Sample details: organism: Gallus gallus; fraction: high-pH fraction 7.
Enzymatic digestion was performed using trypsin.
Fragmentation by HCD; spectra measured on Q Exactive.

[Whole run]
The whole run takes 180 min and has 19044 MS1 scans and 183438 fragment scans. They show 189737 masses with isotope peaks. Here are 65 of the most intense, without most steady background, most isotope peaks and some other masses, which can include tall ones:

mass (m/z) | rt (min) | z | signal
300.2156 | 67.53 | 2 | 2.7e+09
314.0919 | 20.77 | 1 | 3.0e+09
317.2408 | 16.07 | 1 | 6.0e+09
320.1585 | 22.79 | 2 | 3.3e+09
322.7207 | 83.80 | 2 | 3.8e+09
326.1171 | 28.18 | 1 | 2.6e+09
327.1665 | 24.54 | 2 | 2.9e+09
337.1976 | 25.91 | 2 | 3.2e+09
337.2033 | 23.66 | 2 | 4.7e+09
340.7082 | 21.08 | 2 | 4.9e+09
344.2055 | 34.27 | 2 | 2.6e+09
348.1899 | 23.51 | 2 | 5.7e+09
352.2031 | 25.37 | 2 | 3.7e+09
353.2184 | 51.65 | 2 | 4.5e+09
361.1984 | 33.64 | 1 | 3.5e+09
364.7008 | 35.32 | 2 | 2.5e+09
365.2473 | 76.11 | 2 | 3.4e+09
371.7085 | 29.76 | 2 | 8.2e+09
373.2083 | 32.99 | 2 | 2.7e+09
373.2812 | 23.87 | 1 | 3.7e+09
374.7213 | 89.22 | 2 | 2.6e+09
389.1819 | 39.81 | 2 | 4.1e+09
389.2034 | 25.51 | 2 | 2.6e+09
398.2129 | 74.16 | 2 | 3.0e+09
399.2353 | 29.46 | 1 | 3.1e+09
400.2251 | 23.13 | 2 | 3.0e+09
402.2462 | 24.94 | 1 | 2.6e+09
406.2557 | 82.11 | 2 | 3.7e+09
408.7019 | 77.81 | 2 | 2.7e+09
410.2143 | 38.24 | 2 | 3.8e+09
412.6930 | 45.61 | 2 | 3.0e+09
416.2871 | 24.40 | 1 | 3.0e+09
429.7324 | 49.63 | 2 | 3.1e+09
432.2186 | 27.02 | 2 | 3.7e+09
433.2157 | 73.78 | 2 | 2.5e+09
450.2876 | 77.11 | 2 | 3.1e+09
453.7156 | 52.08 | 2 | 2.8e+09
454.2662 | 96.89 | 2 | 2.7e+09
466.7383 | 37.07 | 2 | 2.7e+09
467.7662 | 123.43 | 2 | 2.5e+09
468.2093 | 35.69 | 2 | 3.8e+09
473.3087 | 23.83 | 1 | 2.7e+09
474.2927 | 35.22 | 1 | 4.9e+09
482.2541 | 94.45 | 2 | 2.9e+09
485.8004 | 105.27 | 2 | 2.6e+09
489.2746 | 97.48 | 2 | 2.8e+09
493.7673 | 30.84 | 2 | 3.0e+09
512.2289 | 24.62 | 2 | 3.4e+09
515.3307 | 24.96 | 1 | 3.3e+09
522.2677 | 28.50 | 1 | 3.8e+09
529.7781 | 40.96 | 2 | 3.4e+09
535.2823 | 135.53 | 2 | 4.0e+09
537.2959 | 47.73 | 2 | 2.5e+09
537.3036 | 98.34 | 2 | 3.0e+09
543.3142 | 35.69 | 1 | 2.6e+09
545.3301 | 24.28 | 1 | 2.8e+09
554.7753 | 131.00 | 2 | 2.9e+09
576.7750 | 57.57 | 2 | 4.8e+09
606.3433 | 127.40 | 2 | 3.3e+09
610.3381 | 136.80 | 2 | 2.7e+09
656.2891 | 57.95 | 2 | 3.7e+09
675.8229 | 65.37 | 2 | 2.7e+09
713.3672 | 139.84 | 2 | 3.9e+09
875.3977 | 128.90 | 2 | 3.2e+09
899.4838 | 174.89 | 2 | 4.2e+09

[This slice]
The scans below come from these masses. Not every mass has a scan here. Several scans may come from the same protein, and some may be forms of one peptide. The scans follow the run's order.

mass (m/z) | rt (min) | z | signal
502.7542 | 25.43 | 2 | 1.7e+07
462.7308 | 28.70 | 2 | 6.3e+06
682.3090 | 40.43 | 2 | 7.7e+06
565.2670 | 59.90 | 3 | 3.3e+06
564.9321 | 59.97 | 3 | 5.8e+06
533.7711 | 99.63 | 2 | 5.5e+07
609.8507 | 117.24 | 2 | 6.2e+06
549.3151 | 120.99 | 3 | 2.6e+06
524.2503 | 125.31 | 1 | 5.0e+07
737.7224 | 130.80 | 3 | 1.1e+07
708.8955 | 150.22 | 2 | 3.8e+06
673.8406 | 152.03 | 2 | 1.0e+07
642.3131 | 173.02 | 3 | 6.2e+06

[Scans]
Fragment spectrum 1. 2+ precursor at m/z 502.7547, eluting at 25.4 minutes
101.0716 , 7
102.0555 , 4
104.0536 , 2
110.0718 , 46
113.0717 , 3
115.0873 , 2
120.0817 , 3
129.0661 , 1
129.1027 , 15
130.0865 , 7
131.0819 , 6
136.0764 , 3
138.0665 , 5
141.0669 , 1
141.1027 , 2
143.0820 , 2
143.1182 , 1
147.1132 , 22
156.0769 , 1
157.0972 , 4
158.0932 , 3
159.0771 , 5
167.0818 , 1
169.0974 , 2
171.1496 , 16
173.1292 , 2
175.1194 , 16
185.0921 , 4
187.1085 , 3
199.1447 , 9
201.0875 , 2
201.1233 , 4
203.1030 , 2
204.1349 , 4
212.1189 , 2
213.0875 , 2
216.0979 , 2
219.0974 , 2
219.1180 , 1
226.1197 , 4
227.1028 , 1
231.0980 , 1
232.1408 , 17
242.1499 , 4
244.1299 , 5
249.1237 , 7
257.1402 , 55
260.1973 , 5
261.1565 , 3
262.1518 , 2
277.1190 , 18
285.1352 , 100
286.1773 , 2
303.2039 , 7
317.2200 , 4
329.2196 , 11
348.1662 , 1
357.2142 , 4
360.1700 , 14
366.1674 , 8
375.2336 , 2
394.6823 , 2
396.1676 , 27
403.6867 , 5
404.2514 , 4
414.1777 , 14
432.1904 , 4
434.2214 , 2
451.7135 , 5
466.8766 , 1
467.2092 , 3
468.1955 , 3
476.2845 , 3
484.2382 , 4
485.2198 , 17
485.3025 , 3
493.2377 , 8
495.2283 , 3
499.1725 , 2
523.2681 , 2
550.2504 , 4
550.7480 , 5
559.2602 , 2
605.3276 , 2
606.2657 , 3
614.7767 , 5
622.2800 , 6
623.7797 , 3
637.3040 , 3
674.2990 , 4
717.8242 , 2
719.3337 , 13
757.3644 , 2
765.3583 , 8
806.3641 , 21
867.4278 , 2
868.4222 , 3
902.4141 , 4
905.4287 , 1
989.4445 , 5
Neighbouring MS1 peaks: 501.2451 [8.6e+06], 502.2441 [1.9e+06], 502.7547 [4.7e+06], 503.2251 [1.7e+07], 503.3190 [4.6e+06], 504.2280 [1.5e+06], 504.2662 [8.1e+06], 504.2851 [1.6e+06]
Matched peaks: 102.06 (imm. E); 158.09 (y1-NH3); 171.15 (a2); 175.12 (y1); 199.14 (b2); 232.14 (y2); 286.18 (b3); 360.17 (y7 2+); 394.68 (y8-H2O 2+); 403.69 (y8 2+); 493.24 (y5); 622.28 (y6); 719.33 (y7); 806.36 (y8); 905.43 (y9)
Interpretation: VVSPESSSGR [almost certain, 99%]

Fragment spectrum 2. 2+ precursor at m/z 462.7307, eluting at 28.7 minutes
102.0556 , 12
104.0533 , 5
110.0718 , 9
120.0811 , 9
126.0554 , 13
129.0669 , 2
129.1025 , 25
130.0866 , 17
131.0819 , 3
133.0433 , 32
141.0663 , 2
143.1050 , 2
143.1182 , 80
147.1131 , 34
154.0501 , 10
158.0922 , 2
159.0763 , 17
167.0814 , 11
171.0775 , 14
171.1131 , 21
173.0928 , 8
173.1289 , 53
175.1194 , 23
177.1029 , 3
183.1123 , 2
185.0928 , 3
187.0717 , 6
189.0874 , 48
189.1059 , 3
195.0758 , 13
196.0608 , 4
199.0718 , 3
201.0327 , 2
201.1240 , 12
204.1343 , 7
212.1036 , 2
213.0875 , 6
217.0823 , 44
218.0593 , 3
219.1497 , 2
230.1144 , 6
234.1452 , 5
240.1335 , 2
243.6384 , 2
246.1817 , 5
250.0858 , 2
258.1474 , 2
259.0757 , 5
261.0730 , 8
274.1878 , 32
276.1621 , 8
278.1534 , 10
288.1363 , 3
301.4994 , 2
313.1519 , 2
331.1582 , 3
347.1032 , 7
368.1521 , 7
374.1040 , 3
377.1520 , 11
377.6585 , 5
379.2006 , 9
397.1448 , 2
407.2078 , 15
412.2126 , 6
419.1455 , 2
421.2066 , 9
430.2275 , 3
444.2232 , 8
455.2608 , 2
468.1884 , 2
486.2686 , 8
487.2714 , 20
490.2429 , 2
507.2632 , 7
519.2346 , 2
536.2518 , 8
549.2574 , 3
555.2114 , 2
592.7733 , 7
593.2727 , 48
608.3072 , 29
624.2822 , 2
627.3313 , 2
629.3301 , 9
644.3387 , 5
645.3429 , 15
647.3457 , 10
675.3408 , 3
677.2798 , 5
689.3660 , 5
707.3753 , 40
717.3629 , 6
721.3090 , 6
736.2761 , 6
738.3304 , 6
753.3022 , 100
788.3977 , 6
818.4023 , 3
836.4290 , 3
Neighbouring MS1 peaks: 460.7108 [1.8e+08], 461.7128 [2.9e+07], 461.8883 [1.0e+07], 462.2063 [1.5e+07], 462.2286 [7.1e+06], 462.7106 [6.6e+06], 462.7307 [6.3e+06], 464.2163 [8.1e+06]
Matched peaks: 102.06 (imm. E); 104.05 (imm. M); 129.10 (y1-H2O); 130.09 (y1-NH3); 147.11 (y1); 189.09 (a2); 199.07 (b2-H2O); 217.08 (b2); 278.15 (y2); 379.20 (y3); 430.23 (internal VTQT); 507.26 (y4); 608.31 (y5); 689.37 (y6-H2O); 707.38 (y6); 818.40 (y7-H2O)
Interpretation: SEVTQTMK via the M+1 peak [almost certain, 99%]

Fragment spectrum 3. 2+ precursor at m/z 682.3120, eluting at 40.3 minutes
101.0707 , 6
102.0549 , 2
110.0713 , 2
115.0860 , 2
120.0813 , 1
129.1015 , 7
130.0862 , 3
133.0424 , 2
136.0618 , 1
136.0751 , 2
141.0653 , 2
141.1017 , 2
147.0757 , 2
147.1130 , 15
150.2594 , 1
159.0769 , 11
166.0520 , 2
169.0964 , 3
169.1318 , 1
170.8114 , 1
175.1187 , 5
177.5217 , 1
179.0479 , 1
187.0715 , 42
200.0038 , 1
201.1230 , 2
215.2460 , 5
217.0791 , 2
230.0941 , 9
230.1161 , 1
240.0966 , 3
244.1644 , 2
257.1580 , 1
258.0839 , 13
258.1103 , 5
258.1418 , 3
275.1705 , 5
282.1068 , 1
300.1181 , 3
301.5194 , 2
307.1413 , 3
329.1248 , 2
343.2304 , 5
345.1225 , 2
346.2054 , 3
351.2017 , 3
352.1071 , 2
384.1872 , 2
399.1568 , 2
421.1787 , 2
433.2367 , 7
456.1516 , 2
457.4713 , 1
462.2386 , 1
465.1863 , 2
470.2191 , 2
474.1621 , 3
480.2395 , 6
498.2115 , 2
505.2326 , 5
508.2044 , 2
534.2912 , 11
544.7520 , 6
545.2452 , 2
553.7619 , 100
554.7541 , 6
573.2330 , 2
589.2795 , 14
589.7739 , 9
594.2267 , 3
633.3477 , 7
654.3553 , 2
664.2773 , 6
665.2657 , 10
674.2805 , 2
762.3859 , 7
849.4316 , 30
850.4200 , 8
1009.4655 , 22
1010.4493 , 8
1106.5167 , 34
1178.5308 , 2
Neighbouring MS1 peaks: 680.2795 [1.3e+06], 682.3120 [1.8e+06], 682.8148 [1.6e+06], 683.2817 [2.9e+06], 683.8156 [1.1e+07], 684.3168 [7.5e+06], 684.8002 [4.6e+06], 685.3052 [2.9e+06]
Matched peaks: 101.07 (imm. Q); 102.05 (imm. E); 129.10 (y1-H2O); 130.09 (y1-NH3); 133.04 (imm. C(cam)); 141.10 (internal AP-CO); 147.11 (y1); 159.08 (a2); 169.10 (internal AP); 187.07 (b2); 201.12 (internal VT); 230.12 (a3); 240.10 (b3-H2O); 258.11 (b3); 258.14 (y2-NH3); 275.17 (y2); 345.12 (internal PC[+57.0215]S); 346.21 (y3); 433.24 (y4); 474.16 (internal PC[+57.0215]SE); 505.23 (y9 2+); 534.29 (y5); 544.75 (y10-H2O 2+); 545.25 (y10-NH3 2+); 553.76 (y10 2+); 573.23 (internal PC[+57.0215]SEV); 589.28 (y11 2+); 633.35 (y6); 674.28 (internal PC[+57.0215]SEVT); 762.39 (y7); 849.43 (y8); 1009.47 (y9); 1106.52 (y10)
Interpretation: GEAPC[+57.0215]SEVTSAQK [almost certain, 99%]

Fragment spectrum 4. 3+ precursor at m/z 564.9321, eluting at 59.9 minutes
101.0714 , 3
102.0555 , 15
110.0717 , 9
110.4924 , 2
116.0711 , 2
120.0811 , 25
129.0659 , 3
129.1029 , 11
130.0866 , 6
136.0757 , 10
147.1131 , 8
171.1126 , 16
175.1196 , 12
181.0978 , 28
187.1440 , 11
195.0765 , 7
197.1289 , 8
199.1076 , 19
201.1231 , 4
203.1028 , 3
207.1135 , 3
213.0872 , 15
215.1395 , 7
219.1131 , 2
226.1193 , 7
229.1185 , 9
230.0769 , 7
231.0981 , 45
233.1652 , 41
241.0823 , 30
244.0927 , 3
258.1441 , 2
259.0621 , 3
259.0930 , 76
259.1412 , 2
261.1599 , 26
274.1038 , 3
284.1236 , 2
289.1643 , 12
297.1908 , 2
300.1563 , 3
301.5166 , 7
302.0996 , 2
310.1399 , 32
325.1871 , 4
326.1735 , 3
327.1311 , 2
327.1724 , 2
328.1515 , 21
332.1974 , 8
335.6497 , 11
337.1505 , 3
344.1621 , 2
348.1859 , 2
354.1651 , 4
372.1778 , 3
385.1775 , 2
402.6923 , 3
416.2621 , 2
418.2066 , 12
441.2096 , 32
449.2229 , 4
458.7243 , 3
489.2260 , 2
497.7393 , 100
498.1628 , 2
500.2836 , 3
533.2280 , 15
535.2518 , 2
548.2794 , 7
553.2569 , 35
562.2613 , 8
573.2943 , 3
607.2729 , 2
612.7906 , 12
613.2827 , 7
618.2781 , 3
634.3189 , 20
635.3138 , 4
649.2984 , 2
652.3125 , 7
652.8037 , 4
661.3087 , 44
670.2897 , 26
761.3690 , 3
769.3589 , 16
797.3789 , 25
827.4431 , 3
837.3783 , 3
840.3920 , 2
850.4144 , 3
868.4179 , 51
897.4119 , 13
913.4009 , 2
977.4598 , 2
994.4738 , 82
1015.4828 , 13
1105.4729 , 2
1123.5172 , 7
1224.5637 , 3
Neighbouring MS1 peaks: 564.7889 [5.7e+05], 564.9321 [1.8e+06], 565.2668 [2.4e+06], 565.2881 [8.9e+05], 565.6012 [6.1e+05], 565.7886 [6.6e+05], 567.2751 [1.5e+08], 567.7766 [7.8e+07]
Matched peaks: 101.07 (internal GA-CO); 102.06 (a1); 110.07 (imm. H); 129.07 (internal GA); 171.11 (internal AV); 175.12 (y1); 181.10 (internal PT-H2O); 199.11 (internal PT); 226.12 (internal PGA); 231.10 (a2); 241.08 (b2-H2O); 244.09 (internal EN); 259.09 (b2); 284.12 (internal EPG); 289.16 (y2); 310.14 (internal PTE-H2O); 325.19 (internal PGAV); 327.13 (y5-NH3 2+); 328.15 (internal PTE); 335.65 (y5 2+); 354.17 (b3-H2O); 372.18 (b3); 418.21 (y3); 441.21 (y12 3+); 489.23 (y9-NH3 2+); 497.74 (y9 2+); 533.23 (y4); 553.26 (y10-H2O 2+); 562.26 (y10 2+); 612.79 (y11 2+); 652.31 (y12-H2O 2+); 652.80 (y12-NH3 2+); 661.31 (y12 2+); 670.29 (y5); 769.36 (y6); 840.39 (y7); 897.41 (y8); 994.47 (y9); 1123.52 (y10); 1224.56 (y11)
Interpretation: EEIPTEPGAVHDENR [almost certain, 99%]

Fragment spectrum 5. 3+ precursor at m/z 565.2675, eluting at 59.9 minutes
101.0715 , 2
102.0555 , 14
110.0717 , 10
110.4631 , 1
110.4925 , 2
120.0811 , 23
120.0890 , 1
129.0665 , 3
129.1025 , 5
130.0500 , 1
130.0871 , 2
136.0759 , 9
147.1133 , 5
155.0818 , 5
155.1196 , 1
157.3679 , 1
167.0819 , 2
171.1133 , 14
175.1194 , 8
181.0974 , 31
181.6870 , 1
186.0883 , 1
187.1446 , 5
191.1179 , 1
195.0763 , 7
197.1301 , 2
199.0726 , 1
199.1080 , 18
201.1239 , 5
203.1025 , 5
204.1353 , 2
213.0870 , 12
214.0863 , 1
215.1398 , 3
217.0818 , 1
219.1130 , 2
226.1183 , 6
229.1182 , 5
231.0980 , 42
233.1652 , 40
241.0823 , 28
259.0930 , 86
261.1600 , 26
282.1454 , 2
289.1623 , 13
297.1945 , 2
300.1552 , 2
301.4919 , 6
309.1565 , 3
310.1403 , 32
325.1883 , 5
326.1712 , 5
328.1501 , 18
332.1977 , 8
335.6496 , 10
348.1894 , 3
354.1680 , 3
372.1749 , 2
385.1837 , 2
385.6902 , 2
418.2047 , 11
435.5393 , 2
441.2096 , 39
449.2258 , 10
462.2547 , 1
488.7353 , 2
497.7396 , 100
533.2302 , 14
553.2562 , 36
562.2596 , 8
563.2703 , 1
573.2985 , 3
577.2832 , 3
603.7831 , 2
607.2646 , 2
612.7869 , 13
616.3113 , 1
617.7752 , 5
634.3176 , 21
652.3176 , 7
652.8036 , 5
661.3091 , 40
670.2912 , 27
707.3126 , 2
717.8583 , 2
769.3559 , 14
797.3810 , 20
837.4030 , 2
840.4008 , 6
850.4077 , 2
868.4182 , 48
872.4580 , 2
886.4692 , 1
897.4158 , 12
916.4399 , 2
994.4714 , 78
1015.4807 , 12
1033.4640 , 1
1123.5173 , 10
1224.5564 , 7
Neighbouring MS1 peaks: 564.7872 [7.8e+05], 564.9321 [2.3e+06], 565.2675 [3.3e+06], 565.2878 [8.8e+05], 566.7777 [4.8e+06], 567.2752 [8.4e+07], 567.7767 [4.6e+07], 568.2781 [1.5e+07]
Matched peaks: 101.07 (internal GA-CO); 102.06 (a1); 110.07 (imm. H); 129.07 (internal GA); 155.08 (internal PG); 171.11 (internal AV); 175.12 (y1); 181.10 (internal PT-H2O); 199.11 (internal PT); 226.12 (internal PGA); 231.10 (a2); 241.08 (b2-H2O); 259.09 (b2); 289.16 (y2); 310.14 (internal PTE-H2O); 325.19 (internal PGAV); 328.15 (internal PTE); 335.65 (y5 2+); 354.17 (b3-H2O); 372.17 (b3); 385.18 (y6 2+); 418.20 (y3); 441.21 (y12 3+); 488.74 (y9-H2O 2+); 497.74 (y9 2+); 533.23 (y4); 553.26 (y10-H2O 2+); 562.26 (y10 2+); 603.78 (y11-H2O 2+); 612.79 (y11 2+); 652.80 (y12-NH3 2+); 661.31 (y12 2+); 670.29 (y5); 717.86 (y13 2+); 769.36 (y6); 840.40 (y7); 897.42 (y8); 994.47 (y9); 1123.52 (y10); 1224.56 (y11)
Interpretation: EEIPTEPGAVHDENR via the M+1 peak [almost certain, 99%]

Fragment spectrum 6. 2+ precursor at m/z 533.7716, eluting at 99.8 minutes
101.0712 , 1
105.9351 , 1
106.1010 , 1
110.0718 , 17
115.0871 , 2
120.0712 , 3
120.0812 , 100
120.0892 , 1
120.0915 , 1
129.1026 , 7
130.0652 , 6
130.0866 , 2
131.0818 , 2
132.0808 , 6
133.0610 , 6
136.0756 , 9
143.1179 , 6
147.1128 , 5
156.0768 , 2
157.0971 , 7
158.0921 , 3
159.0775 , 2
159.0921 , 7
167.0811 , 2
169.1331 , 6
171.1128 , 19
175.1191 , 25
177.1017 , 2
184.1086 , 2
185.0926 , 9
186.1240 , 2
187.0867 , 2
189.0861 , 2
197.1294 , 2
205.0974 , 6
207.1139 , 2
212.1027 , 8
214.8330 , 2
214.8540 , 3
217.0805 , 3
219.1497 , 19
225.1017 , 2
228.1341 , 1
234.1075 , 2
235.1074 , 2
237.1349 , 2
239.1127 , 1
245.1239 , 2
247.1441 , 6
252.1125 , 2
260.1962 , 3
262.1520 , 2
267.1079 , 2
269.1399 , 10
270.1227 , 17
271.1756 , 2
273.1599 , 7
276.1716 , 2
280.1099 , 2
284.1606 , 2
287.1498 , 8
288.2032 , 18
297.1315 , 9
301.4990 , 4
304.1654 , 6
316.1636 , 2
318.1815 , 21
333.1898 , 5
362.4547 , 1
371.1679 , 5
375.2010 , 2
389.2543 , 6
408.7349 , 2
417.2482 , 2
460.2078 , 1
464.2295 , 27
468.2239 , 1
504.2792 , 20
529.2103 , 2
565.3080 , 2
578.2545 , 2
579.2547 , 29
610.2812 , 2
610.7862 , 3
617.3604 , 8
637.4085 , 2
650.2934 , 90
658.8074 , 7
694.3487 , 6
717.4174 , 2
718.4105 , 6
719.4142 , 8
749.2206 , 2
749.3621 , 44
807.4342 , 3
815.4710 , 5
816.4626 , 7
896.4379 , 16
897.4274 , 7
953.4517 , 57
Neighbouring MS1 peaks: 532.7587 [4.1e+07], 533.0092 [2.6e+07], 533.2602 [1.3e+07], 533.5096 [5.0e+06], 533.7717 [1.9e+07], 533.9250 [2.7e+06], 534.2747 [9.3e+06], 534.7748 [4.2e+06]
Matched peaks: 120.08 (imm. F); 143.12 (a2); 158.09 (y1-NH3); 171.11 (b2); 175.12 (y1); 177.10 (internal GF-CO); 205.10 (internal GF); 271.18 (y2-NH3); 288.20 (y2); 318.18 (b3); 417.25 (y3); 468.22 (y8-H2O 2+); 579.25 (b5); 650.29 (b6); 749.36 (y6); 896.44 (y7); 953.45 (y8)
Interpretation: IGFC[+57.0215]TAEIR [highly likely, 90%]

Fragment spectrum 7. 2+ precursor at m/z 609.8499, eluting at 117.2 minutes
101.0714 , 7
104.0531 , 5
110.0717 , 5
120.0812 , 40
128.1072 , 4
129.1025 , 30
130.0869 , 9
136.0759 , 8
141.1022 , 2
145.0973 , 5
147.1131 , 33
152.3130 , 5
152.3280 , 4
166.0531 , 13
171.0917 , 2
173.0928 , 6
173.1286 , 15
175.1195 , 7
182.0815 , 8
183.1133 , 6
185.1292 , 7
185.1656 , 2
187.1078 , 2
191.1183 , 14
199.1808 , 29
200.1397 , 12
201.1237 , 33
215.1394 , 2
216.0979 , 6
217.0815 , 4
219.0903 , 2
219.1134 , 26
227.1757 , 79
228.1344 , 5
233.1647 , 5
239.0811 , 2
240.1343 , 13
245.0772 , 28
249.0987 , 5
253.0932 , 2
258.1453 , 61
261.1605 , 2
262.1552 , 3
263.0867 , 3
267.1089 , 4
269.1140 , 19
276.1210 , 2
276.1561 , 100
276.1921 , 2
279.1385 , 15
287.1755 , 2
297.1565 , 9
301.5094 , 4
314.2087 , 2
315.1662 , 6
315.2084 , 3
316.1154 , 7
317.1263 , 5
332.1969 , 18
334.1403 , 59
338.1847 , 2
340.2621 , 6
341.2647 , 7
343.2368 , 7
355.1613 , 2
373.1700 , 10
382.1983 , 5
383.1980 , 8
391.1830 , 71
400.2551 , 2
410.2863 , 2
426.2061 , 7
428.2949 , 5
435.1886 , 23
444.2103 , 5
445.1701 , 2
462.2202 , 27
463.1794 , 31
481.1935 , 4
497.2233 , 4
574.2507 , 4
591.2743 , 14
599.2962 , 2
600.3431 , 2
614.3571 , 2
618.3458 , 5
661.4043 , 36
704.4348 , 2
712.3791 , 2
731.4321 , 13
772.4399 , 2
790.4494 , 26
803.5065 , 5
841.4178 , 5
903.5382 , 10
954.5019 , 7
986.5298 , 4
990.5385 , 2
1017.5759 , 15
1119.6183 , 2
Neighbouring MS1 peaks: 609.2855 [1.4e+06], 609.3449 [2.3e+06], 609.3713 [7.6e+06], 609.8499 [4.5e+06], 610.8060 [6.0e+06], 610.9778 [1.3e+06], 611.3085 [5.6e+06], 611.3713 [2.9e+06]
Matched peaks: 136.08 (imm. Y); 173.13 (a2); 175.12 (y1); 183.11 (b2-H2O); 201.12 (b2); 287.18 (a3); 297.16 (b3-H2O); 315.17 (b3); 338.18 (y2); 600.34 (parent-H2O 2+); 661.40 (y5); 772.44 (y6-H2O); 790.45 (y6); 903.54 (y7); 1017.58 (y8)
Interpretation: VTNIEPLLYR via the M+1 peak [highly likely, 85%]

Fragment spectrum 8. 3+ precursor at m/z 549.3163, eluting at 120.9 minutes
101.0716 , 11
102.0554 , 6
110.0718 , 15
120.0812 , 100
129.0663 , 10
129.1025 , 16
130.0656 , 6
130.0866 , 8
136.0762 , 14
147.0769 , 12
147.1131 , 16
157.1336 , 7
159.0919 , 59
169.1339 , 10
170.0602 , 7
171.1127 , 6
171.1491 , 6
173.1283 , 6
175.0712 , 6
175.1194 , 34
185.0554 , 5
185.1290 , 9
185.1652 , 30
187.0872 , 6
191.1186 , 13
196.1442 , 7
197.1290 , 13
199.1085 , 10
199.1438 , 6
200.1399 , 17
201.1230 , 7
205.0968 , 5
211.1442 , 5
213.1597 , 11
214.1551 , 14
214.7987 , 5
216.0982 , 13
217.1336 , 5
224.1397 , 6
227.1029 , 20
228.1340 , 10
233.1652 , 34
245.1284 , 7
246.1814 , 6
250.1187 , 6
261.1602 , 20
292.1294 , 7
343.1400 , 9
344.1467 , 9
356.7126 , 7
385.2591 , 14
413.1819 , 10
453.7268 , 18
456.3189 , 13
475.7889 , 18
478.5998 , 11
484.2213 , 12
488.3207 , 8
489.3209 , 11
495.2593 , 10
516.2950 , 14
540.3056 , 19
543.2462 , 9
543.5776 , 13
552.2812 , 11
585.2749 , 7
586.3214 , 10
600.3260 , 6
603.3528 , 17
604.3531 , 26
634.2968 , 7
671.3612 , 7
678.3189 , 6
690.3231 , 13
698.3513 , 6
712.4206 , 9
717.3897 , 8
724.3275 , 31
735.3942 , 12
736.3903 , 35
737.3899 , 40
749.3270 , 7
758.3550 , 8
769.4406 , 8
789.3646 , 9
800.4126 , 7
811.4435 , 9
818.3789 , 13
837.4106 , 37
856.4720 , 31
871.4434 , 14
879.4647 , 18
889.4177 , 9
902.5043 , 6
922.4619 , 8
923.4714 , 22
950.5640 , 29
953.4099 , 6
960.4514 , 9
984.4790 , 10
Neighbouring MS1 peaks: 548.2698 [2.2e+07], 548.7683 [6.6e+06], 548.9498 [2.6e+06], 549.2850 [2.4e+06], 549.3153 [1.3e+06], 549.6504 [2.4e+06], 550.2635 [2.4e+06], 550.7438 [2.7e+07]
Matched peaks: 102.06 (imm. E); 129.10 (y1-H2O); 130.09 (y1-NH3); 147.11 (y1); 159.09 (imm. W); 185.17 (a2); 213.16 (b2); 246.18 (y2); 456.32 (y4); 475.79 (y8 2+); 478.60 (y12 3+); 604.35 (y10 2+); 717.39 (y12 2+); 950.56 (y8)
Interpretation: IVPEWAPPK[+57.0215]DPIVK [less likely, 35%]

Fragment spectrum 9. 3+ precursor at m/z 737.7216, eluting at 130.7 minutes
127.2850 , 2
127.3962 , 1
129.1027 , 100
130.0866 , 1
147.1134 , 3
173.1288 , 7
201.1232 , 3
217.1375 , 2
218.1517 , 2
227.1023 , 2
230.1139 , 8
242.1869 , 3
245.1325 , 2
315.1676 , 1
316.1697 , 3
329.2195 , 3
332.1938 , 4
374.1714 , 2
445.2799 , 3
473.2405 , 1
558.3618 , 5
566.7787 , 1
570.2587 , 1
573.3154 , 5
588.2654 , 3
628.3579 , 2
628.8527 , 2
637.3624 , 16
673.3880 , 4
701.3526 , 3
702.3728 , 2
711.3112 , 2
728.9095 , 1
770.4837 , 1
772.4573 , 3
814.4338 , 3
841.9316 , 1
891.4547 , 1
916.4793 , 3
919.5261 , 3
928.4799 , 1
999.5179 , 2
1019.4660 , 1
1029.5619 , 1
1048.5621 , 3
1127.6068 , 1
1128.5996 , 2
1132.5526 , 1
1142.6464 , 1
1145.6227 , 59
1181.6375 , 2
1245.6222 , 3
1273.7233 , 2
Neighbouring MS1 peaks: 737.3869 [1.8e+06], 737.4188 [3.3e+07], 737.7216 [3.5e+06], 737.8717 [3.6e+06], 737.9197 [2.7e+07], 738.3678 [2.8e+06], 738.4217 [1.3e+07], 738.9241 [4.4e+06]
Matched peaks: 129.10 (y1-H2O); 130.09 (y1-NH3); 147.11 (y1); 217.14 (a2); 245.13 (b2); 316.17 (b3); 770.48 (y8); 841.93 (y17 2+); 891.45 (y18 2+)
Interpretation: MLAIVGTAESNSEHPLGAAITK via the M+1 peak [highly likely, 90%]

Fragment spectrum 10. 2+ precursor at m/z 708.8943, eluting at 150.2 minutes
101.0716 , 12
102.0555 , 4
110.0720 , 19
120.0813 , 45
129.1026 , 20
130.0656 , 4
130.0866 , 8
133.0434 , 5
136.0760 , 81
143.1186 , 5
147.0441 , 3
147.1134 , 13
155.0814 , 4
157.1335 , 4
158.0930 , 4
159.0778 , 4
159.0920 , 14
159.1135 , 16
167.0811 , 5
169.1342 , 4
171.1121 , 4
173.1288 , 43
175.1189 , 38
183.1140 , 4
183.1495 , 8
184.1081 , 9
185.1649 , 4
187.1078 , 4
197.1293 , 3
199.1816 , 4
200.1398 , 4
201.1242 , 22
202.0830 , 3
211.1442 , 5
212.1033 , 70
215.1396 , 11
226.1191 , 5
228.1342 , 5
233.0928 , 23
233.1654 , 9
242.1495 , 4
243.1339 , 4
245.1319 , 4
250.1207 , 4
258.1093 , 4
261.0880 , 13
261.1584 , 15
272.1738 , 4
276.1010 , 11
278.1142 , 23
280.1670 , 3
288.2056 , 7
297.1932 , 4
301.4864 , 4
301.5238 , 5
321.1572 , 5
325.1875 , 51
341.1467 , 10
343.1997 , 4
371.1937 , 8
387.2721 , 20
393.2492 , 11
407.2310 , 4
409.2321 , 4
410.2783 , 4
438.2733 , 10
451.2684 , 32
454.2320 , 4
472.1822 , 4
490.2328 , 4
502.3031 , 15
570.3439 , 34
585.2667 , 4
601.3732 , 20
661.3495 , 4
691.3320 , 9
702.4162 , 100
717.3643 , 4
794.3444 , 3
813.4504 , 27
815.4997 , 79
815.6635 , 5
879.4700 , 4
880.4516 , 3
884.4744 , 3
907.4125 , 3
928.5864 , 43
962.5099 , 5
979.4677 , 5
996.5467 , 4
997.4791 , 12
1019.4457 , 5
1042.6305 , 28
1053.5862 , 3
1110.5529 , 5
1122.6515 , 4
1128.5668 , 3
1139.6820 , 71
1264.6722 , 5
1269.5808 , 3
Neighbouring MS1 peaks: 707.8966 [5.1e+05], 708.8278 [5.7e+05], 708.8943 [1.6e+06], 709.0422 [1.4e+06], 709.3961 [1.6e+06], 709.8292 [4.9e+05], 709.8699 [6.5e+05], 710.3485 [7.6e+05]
Matched peaks: 136.08 (imm. Y); 158.09 (y1-NH3); 173.13 (internal TV-CO); 175.12 (y1); 183.11 (internal TV-H2O); 184.11 (internal NP-CO); 197.13 (internal IT-H2O); 200.14 (internal NL-CO); 201.12 (internal TV); 212.10 (internal NP); 215.14 (internal IT); 228.13 (internal NL); 250.12 (a2); 261.09 (b2-NH3); 278.11 (b2); 288.21 (y2); 325.19 (internal PNL); 343.20 (y6-NH3 2+); 387.27 (y3); 438.27 (internal PNLI); 472.18 (b4-NH3); 502.30 (y4); 570.34 (y10 2+); 585.27 (b5-NH3); 601.37 (y5); 702.42 (y6); 815.50 (y7); 928.59 (y8); 1042.63 (y9); 1122.65 (y10-NH3); 1139.68 (y10)
Interpretation: YNPNLITVDVLR [almost certain, 99%]

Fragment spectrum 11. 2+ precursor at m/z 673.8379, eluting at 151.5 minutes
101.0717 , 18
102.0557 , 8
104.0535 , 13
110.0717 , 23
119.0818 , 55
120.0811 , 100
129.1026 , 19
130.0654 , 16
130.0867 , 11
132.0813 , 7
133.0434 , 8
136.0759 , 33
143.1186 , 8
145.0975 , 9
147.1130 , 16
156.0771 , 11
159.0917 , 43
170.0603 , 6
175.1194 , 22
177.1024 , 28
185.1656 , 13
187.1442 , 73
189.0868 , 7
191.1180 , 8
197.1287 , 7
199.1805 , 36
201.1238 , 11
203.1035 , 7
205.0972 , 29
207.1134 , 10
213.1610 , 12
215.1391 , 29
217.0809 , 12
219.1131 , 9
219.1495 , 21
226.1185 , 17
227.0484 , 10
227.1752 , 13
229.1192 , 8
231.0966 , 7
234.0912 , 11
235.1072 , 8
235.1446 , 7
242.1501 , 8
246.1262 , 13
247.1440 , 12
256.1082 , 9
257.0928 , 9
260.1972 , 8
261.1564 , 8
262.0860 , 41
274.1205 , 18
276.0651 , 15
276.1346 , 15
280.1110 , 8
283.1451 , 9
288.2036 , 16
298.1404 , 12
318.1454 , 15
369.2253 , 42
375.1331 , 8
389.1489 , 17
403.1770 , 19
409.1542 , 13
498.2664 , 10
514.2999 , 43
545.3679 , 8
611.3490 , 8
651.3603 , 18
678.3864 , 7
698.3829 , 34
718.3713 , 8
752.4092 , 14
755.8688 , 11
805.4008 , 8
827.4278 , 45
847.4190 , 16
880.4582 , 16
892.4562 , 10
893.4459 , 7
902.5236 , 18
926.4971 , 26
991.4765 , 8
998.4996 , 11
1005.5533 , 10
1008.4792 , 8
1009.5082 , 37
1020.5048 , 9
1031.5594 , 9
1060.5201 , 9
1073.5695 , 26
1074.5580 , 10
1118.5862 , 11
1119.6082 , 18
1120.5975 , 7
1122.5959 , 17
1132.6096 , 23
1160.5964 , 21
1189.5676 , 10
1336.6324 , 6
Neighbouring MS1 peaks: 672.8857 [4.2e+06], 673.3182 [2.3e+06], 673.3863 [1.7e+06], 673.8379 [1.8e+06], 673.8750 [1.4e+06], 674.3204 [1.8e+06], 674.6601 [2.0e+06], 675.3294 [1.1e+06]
Matched peaks: 102.06 (imm. E); 120.08 (imm. F); 159.09 (imm. W); 175.12 (y1); 246.13 (a2); 256.11 (b2-H2O); 274.12 (b2); 369.23 (y3); 403.18 (b3-H2O); 498.27 (y4); 611.35 (y5); 698.38 (y6); 827.43 (y7); 926.50 (y8); 1073.57 (y9); 1160.60 (y10)
Interpretation: WSFVESLEPPR [almost certain, 99%]
Probable second peptide in the scan: TC[+57.0215]FVDC[+57.0215]LIEQTHPEIR, charge 3, m/z 673.32; its peaks: 262.09 (b2); 288.20 (y2); 409.15 (b3); 514.30 (y4); 651.36 (y5); 752.41 (y6); 1009.51 (y8); 1122.60 (y9)

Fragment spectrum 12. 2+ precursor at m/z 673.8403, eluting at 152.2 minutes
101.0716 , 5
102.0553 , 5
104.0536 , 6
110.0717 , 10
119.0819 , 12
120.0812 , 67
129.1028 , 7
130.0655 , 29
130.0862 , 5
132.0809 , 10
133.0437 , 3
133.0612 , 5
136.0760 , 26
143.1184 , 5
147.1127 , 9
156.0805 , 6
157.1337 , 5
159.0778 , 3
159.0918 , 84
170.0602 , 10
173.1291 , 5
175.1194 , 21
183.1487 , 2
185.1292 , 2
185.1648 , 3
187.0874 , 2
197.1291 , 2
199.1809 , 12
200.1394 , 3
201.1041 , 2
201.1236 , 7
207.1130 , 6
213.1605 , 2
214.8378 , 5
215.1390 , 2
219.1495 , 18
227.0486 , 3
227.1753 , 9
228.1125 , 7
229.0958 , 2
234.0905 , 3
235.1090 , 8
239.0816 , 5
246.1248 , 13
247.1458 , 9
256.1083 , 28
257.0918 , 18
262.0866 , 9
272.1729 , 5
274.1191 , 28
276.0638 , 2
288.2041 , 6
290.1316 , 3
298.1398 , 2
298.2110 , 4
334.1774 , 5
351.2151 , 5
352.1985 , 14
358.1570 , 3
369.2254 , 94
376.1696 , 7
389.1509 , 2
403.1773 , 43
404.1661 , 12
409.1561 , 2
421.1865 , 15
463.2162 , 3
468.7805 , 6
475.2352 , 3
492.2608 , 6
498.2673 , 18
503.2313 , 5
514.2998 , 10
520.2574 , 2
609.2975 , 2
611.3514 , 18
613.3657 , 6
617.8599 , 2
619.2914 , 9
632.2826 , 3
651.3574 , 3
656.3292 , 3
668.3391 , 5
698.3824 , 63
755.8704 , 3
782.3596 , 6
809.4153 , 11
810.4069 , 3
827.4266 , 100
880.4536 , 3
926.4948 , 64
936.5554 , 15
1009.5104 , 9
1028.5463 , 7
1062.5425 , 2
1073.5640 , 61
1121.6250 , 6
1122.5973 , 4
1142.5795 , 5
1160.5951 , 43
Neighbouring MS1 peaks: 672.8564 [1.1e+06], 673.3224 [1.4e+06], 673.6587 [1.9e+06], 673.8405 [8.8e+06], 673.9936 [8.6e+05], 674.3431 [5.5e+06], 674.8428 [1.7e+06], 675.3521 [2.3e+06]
The same precursor as scan 11. The peaks in common include that scan's y3, y4, y5, y6, y7, y8, y9 and y10.
Matched peaks: 102.06 (imm. E); 120.08 (imm. F); 159.09 (imm. W); 173.13 (internal SL-CO); 175.12 (y1); 201.12 (internal SL); 207.11 (internal SF-CO); 219.15 (internal FV-CO); 235.11 (internal SF); 246.12 (a2); 247.15 (internal FV); 256.11 (b2-H2O); 272.17 (y2); 274.12 (b2); 334.18 (internal SFV); 351.22 (y3-H2O); 352.20 (y3-NH3); 369.23 (y3); 403.18 (b3-H2O); 421.19 (b3); 463.22 (internal SFVE); 492.26 (a4); 498.27 (y4); 520.26 (b4); 611.35 (y5); 698.38 (y6); 809.42 (y7-H2O); 810.41 (y7-NH3); 827.43 (y7); 926.49 (y8); 1073.56 (y9); 1142.58 (y10-H2O); 1160.60 (y10)
Interpretation: WSFVESLEPPR [almost certain, 99%]

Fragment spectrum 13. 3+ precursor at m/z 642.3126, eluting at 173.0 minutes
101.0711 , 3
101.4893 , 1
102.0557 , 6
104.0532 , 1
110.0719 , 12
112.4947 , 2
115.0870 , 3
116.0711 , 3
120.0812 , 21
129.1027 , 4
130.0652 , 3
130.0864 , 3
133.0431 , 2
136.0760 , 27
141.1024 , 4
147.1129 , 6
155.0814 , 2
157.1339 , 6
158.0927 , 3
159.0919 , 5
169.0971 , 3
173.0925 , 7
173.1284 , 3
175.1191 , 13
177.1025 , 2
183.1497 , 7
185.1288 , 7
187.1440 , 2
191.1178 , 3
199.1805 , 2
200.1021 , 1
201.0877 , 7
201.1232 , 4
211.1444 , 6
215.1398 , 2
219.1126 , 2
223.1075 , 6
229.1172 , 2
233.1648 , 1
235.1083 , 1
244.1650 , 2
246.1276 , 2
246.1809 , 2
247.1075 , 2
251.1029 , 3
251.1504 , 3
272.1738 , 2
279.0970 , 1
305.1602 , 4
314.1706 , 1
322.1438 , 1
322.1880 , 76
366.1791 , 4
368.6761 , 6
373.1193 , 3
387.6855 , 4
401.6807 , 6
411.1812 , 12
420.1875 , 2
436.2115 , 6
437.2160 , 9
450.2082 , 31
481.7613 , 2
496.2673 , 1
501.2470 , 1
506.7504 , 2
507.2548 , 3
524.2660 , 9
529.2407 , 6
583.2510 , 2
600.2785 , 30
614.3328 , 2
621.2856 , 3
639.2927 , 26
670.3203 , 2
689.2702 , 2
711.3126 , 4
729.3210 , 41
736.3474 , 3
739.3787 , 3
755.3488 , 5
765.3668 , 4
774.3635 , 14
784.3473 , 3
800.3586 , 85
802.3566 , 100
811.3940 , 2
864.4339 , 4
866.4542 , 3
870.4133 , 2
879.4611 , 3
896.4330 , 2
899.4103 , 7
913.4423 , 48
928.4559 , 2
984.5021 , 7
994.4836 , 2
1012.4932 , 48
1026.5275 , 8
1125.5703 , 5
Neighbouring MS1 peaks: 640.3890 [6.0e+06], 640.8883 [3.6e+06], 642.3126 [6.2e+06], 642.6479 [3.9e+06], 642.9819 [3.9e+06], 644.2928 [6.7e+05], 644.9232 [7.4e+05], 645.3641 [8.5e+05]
Matched peaks: 102.06 (imm. E); 110.07 (imm. H); 120.08 (imm. F); 133.04 (a1); 136.08 (imm. Y); 157.13 (internal LA-CO); 158.09 (y1-NH3); 173.09 (internal AE-CO); 175.12 (y1); 183.15 (internal PL-CO); 185.13 (internal LA); 201.09 (internal AE); 201.12 (internal LD-CO); 211.14 (internal PL); 219.11 (y3 2+); 229.12 (internal LD); 246.13 (a2); 251.10 (internal DY-CO); 251.15 (internal IH); 279.10 (internal DY); 305.16 (y2-NH3); 314.17 (internal LAE); 322.19 (y2); 366.18 (internal HLD); 401.68 (b6 2+); 411.18 (b3); 420.19 (y3-NH3); 437.22 (y3); 450.21 (b7 2+); 496.27 (a4); 506.75 (b8 2+); 507.25 (b8 2+ iso1); 524.27 (b4); 529.24 (internal HLDY); 583.25 (y4-NH3); 600.28 (y4); 621.29 (b5-H2O); 639.29 (b5); 711.31 (y5-H2O); 729.32 (y5); 774.36 (a6); 784.35 (b6-H2O); 800.36 (y6); 802.36 (b6); 899.41 (b7); 913.44 (y7); 984.50 (a8); 994.48 (b8-H2O); 1012.49 (b8); 1026.53 (y8); 1125.57 (b9)
Interpretation: C[+57.0215]IHLDYPLLAEYDFR [almost certain, 99%]

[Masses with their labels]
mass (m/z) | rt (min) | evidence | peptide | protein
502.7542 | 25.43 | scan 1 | VVSPESSSGR | SDE2
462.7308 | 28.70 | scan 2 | SEVTQTMK via the M+1 peak | SDE2
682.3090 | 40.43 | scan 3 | GEAPC[+57.0215]SEVTSAQK | ZNF767
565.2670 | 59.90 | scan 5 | EEIPTEPGAVHDENR via the M+1 peak | ZNF767
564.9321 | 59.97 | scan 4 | EEIPTEPGAVHDENR | ZNF767
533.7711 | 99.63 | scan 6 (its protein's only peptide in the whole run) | IGFC[+57.0215]TAEIR | RING-type E3 ubiquitin transferase (Q8IGT4) (rests on one peptide)
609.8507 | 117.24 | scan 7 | VTNIEPLLYR via the M+1 peak | ATP7A
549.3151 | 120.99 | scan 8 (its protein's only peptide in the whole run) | IVPEWAPPK[+57.0215]DPIVK (only a guess) | MRPL45, if the peptide is right (rests on one peptide)
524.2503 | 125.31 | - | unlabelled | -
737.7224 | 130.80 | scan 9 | MLAIVGTAESNSEHPLGAAITK via the M+1 peak | ATP7A
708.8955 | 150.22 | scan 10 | YNPNLITVDVLR | ATP7A
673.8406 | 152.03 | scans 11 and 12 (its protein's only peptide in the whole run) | WSFVESLEPPR | MRPL45 (rests on one peptide)
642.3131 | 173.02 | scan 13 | C[+57.0215]IHLDYPLLAEYDFR | ERCC3

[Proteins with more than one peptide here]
- Scans 1 and 2: 2 peptides of Replication stress response regulator SDE2 (SDE2, A0A8V0YV06). These scans cover residues 178-187 and 318-325 of its 418 residues.
- Scans 3, 4 and 5: 2 peptides of Zinc finger family member 767 (ZNF767, A0A8V1ADJ0). These scans cover residues 181-193 and 568-582 of its 891 residues.
- Scans 7, 9 and 10: 3 peptides of Copper-transporting ATPase 1 (ATP7A, A0A8V0YNC2). These scans cover residues 319-330, 1068-1089 and 1118-1127 of its 1494 residues.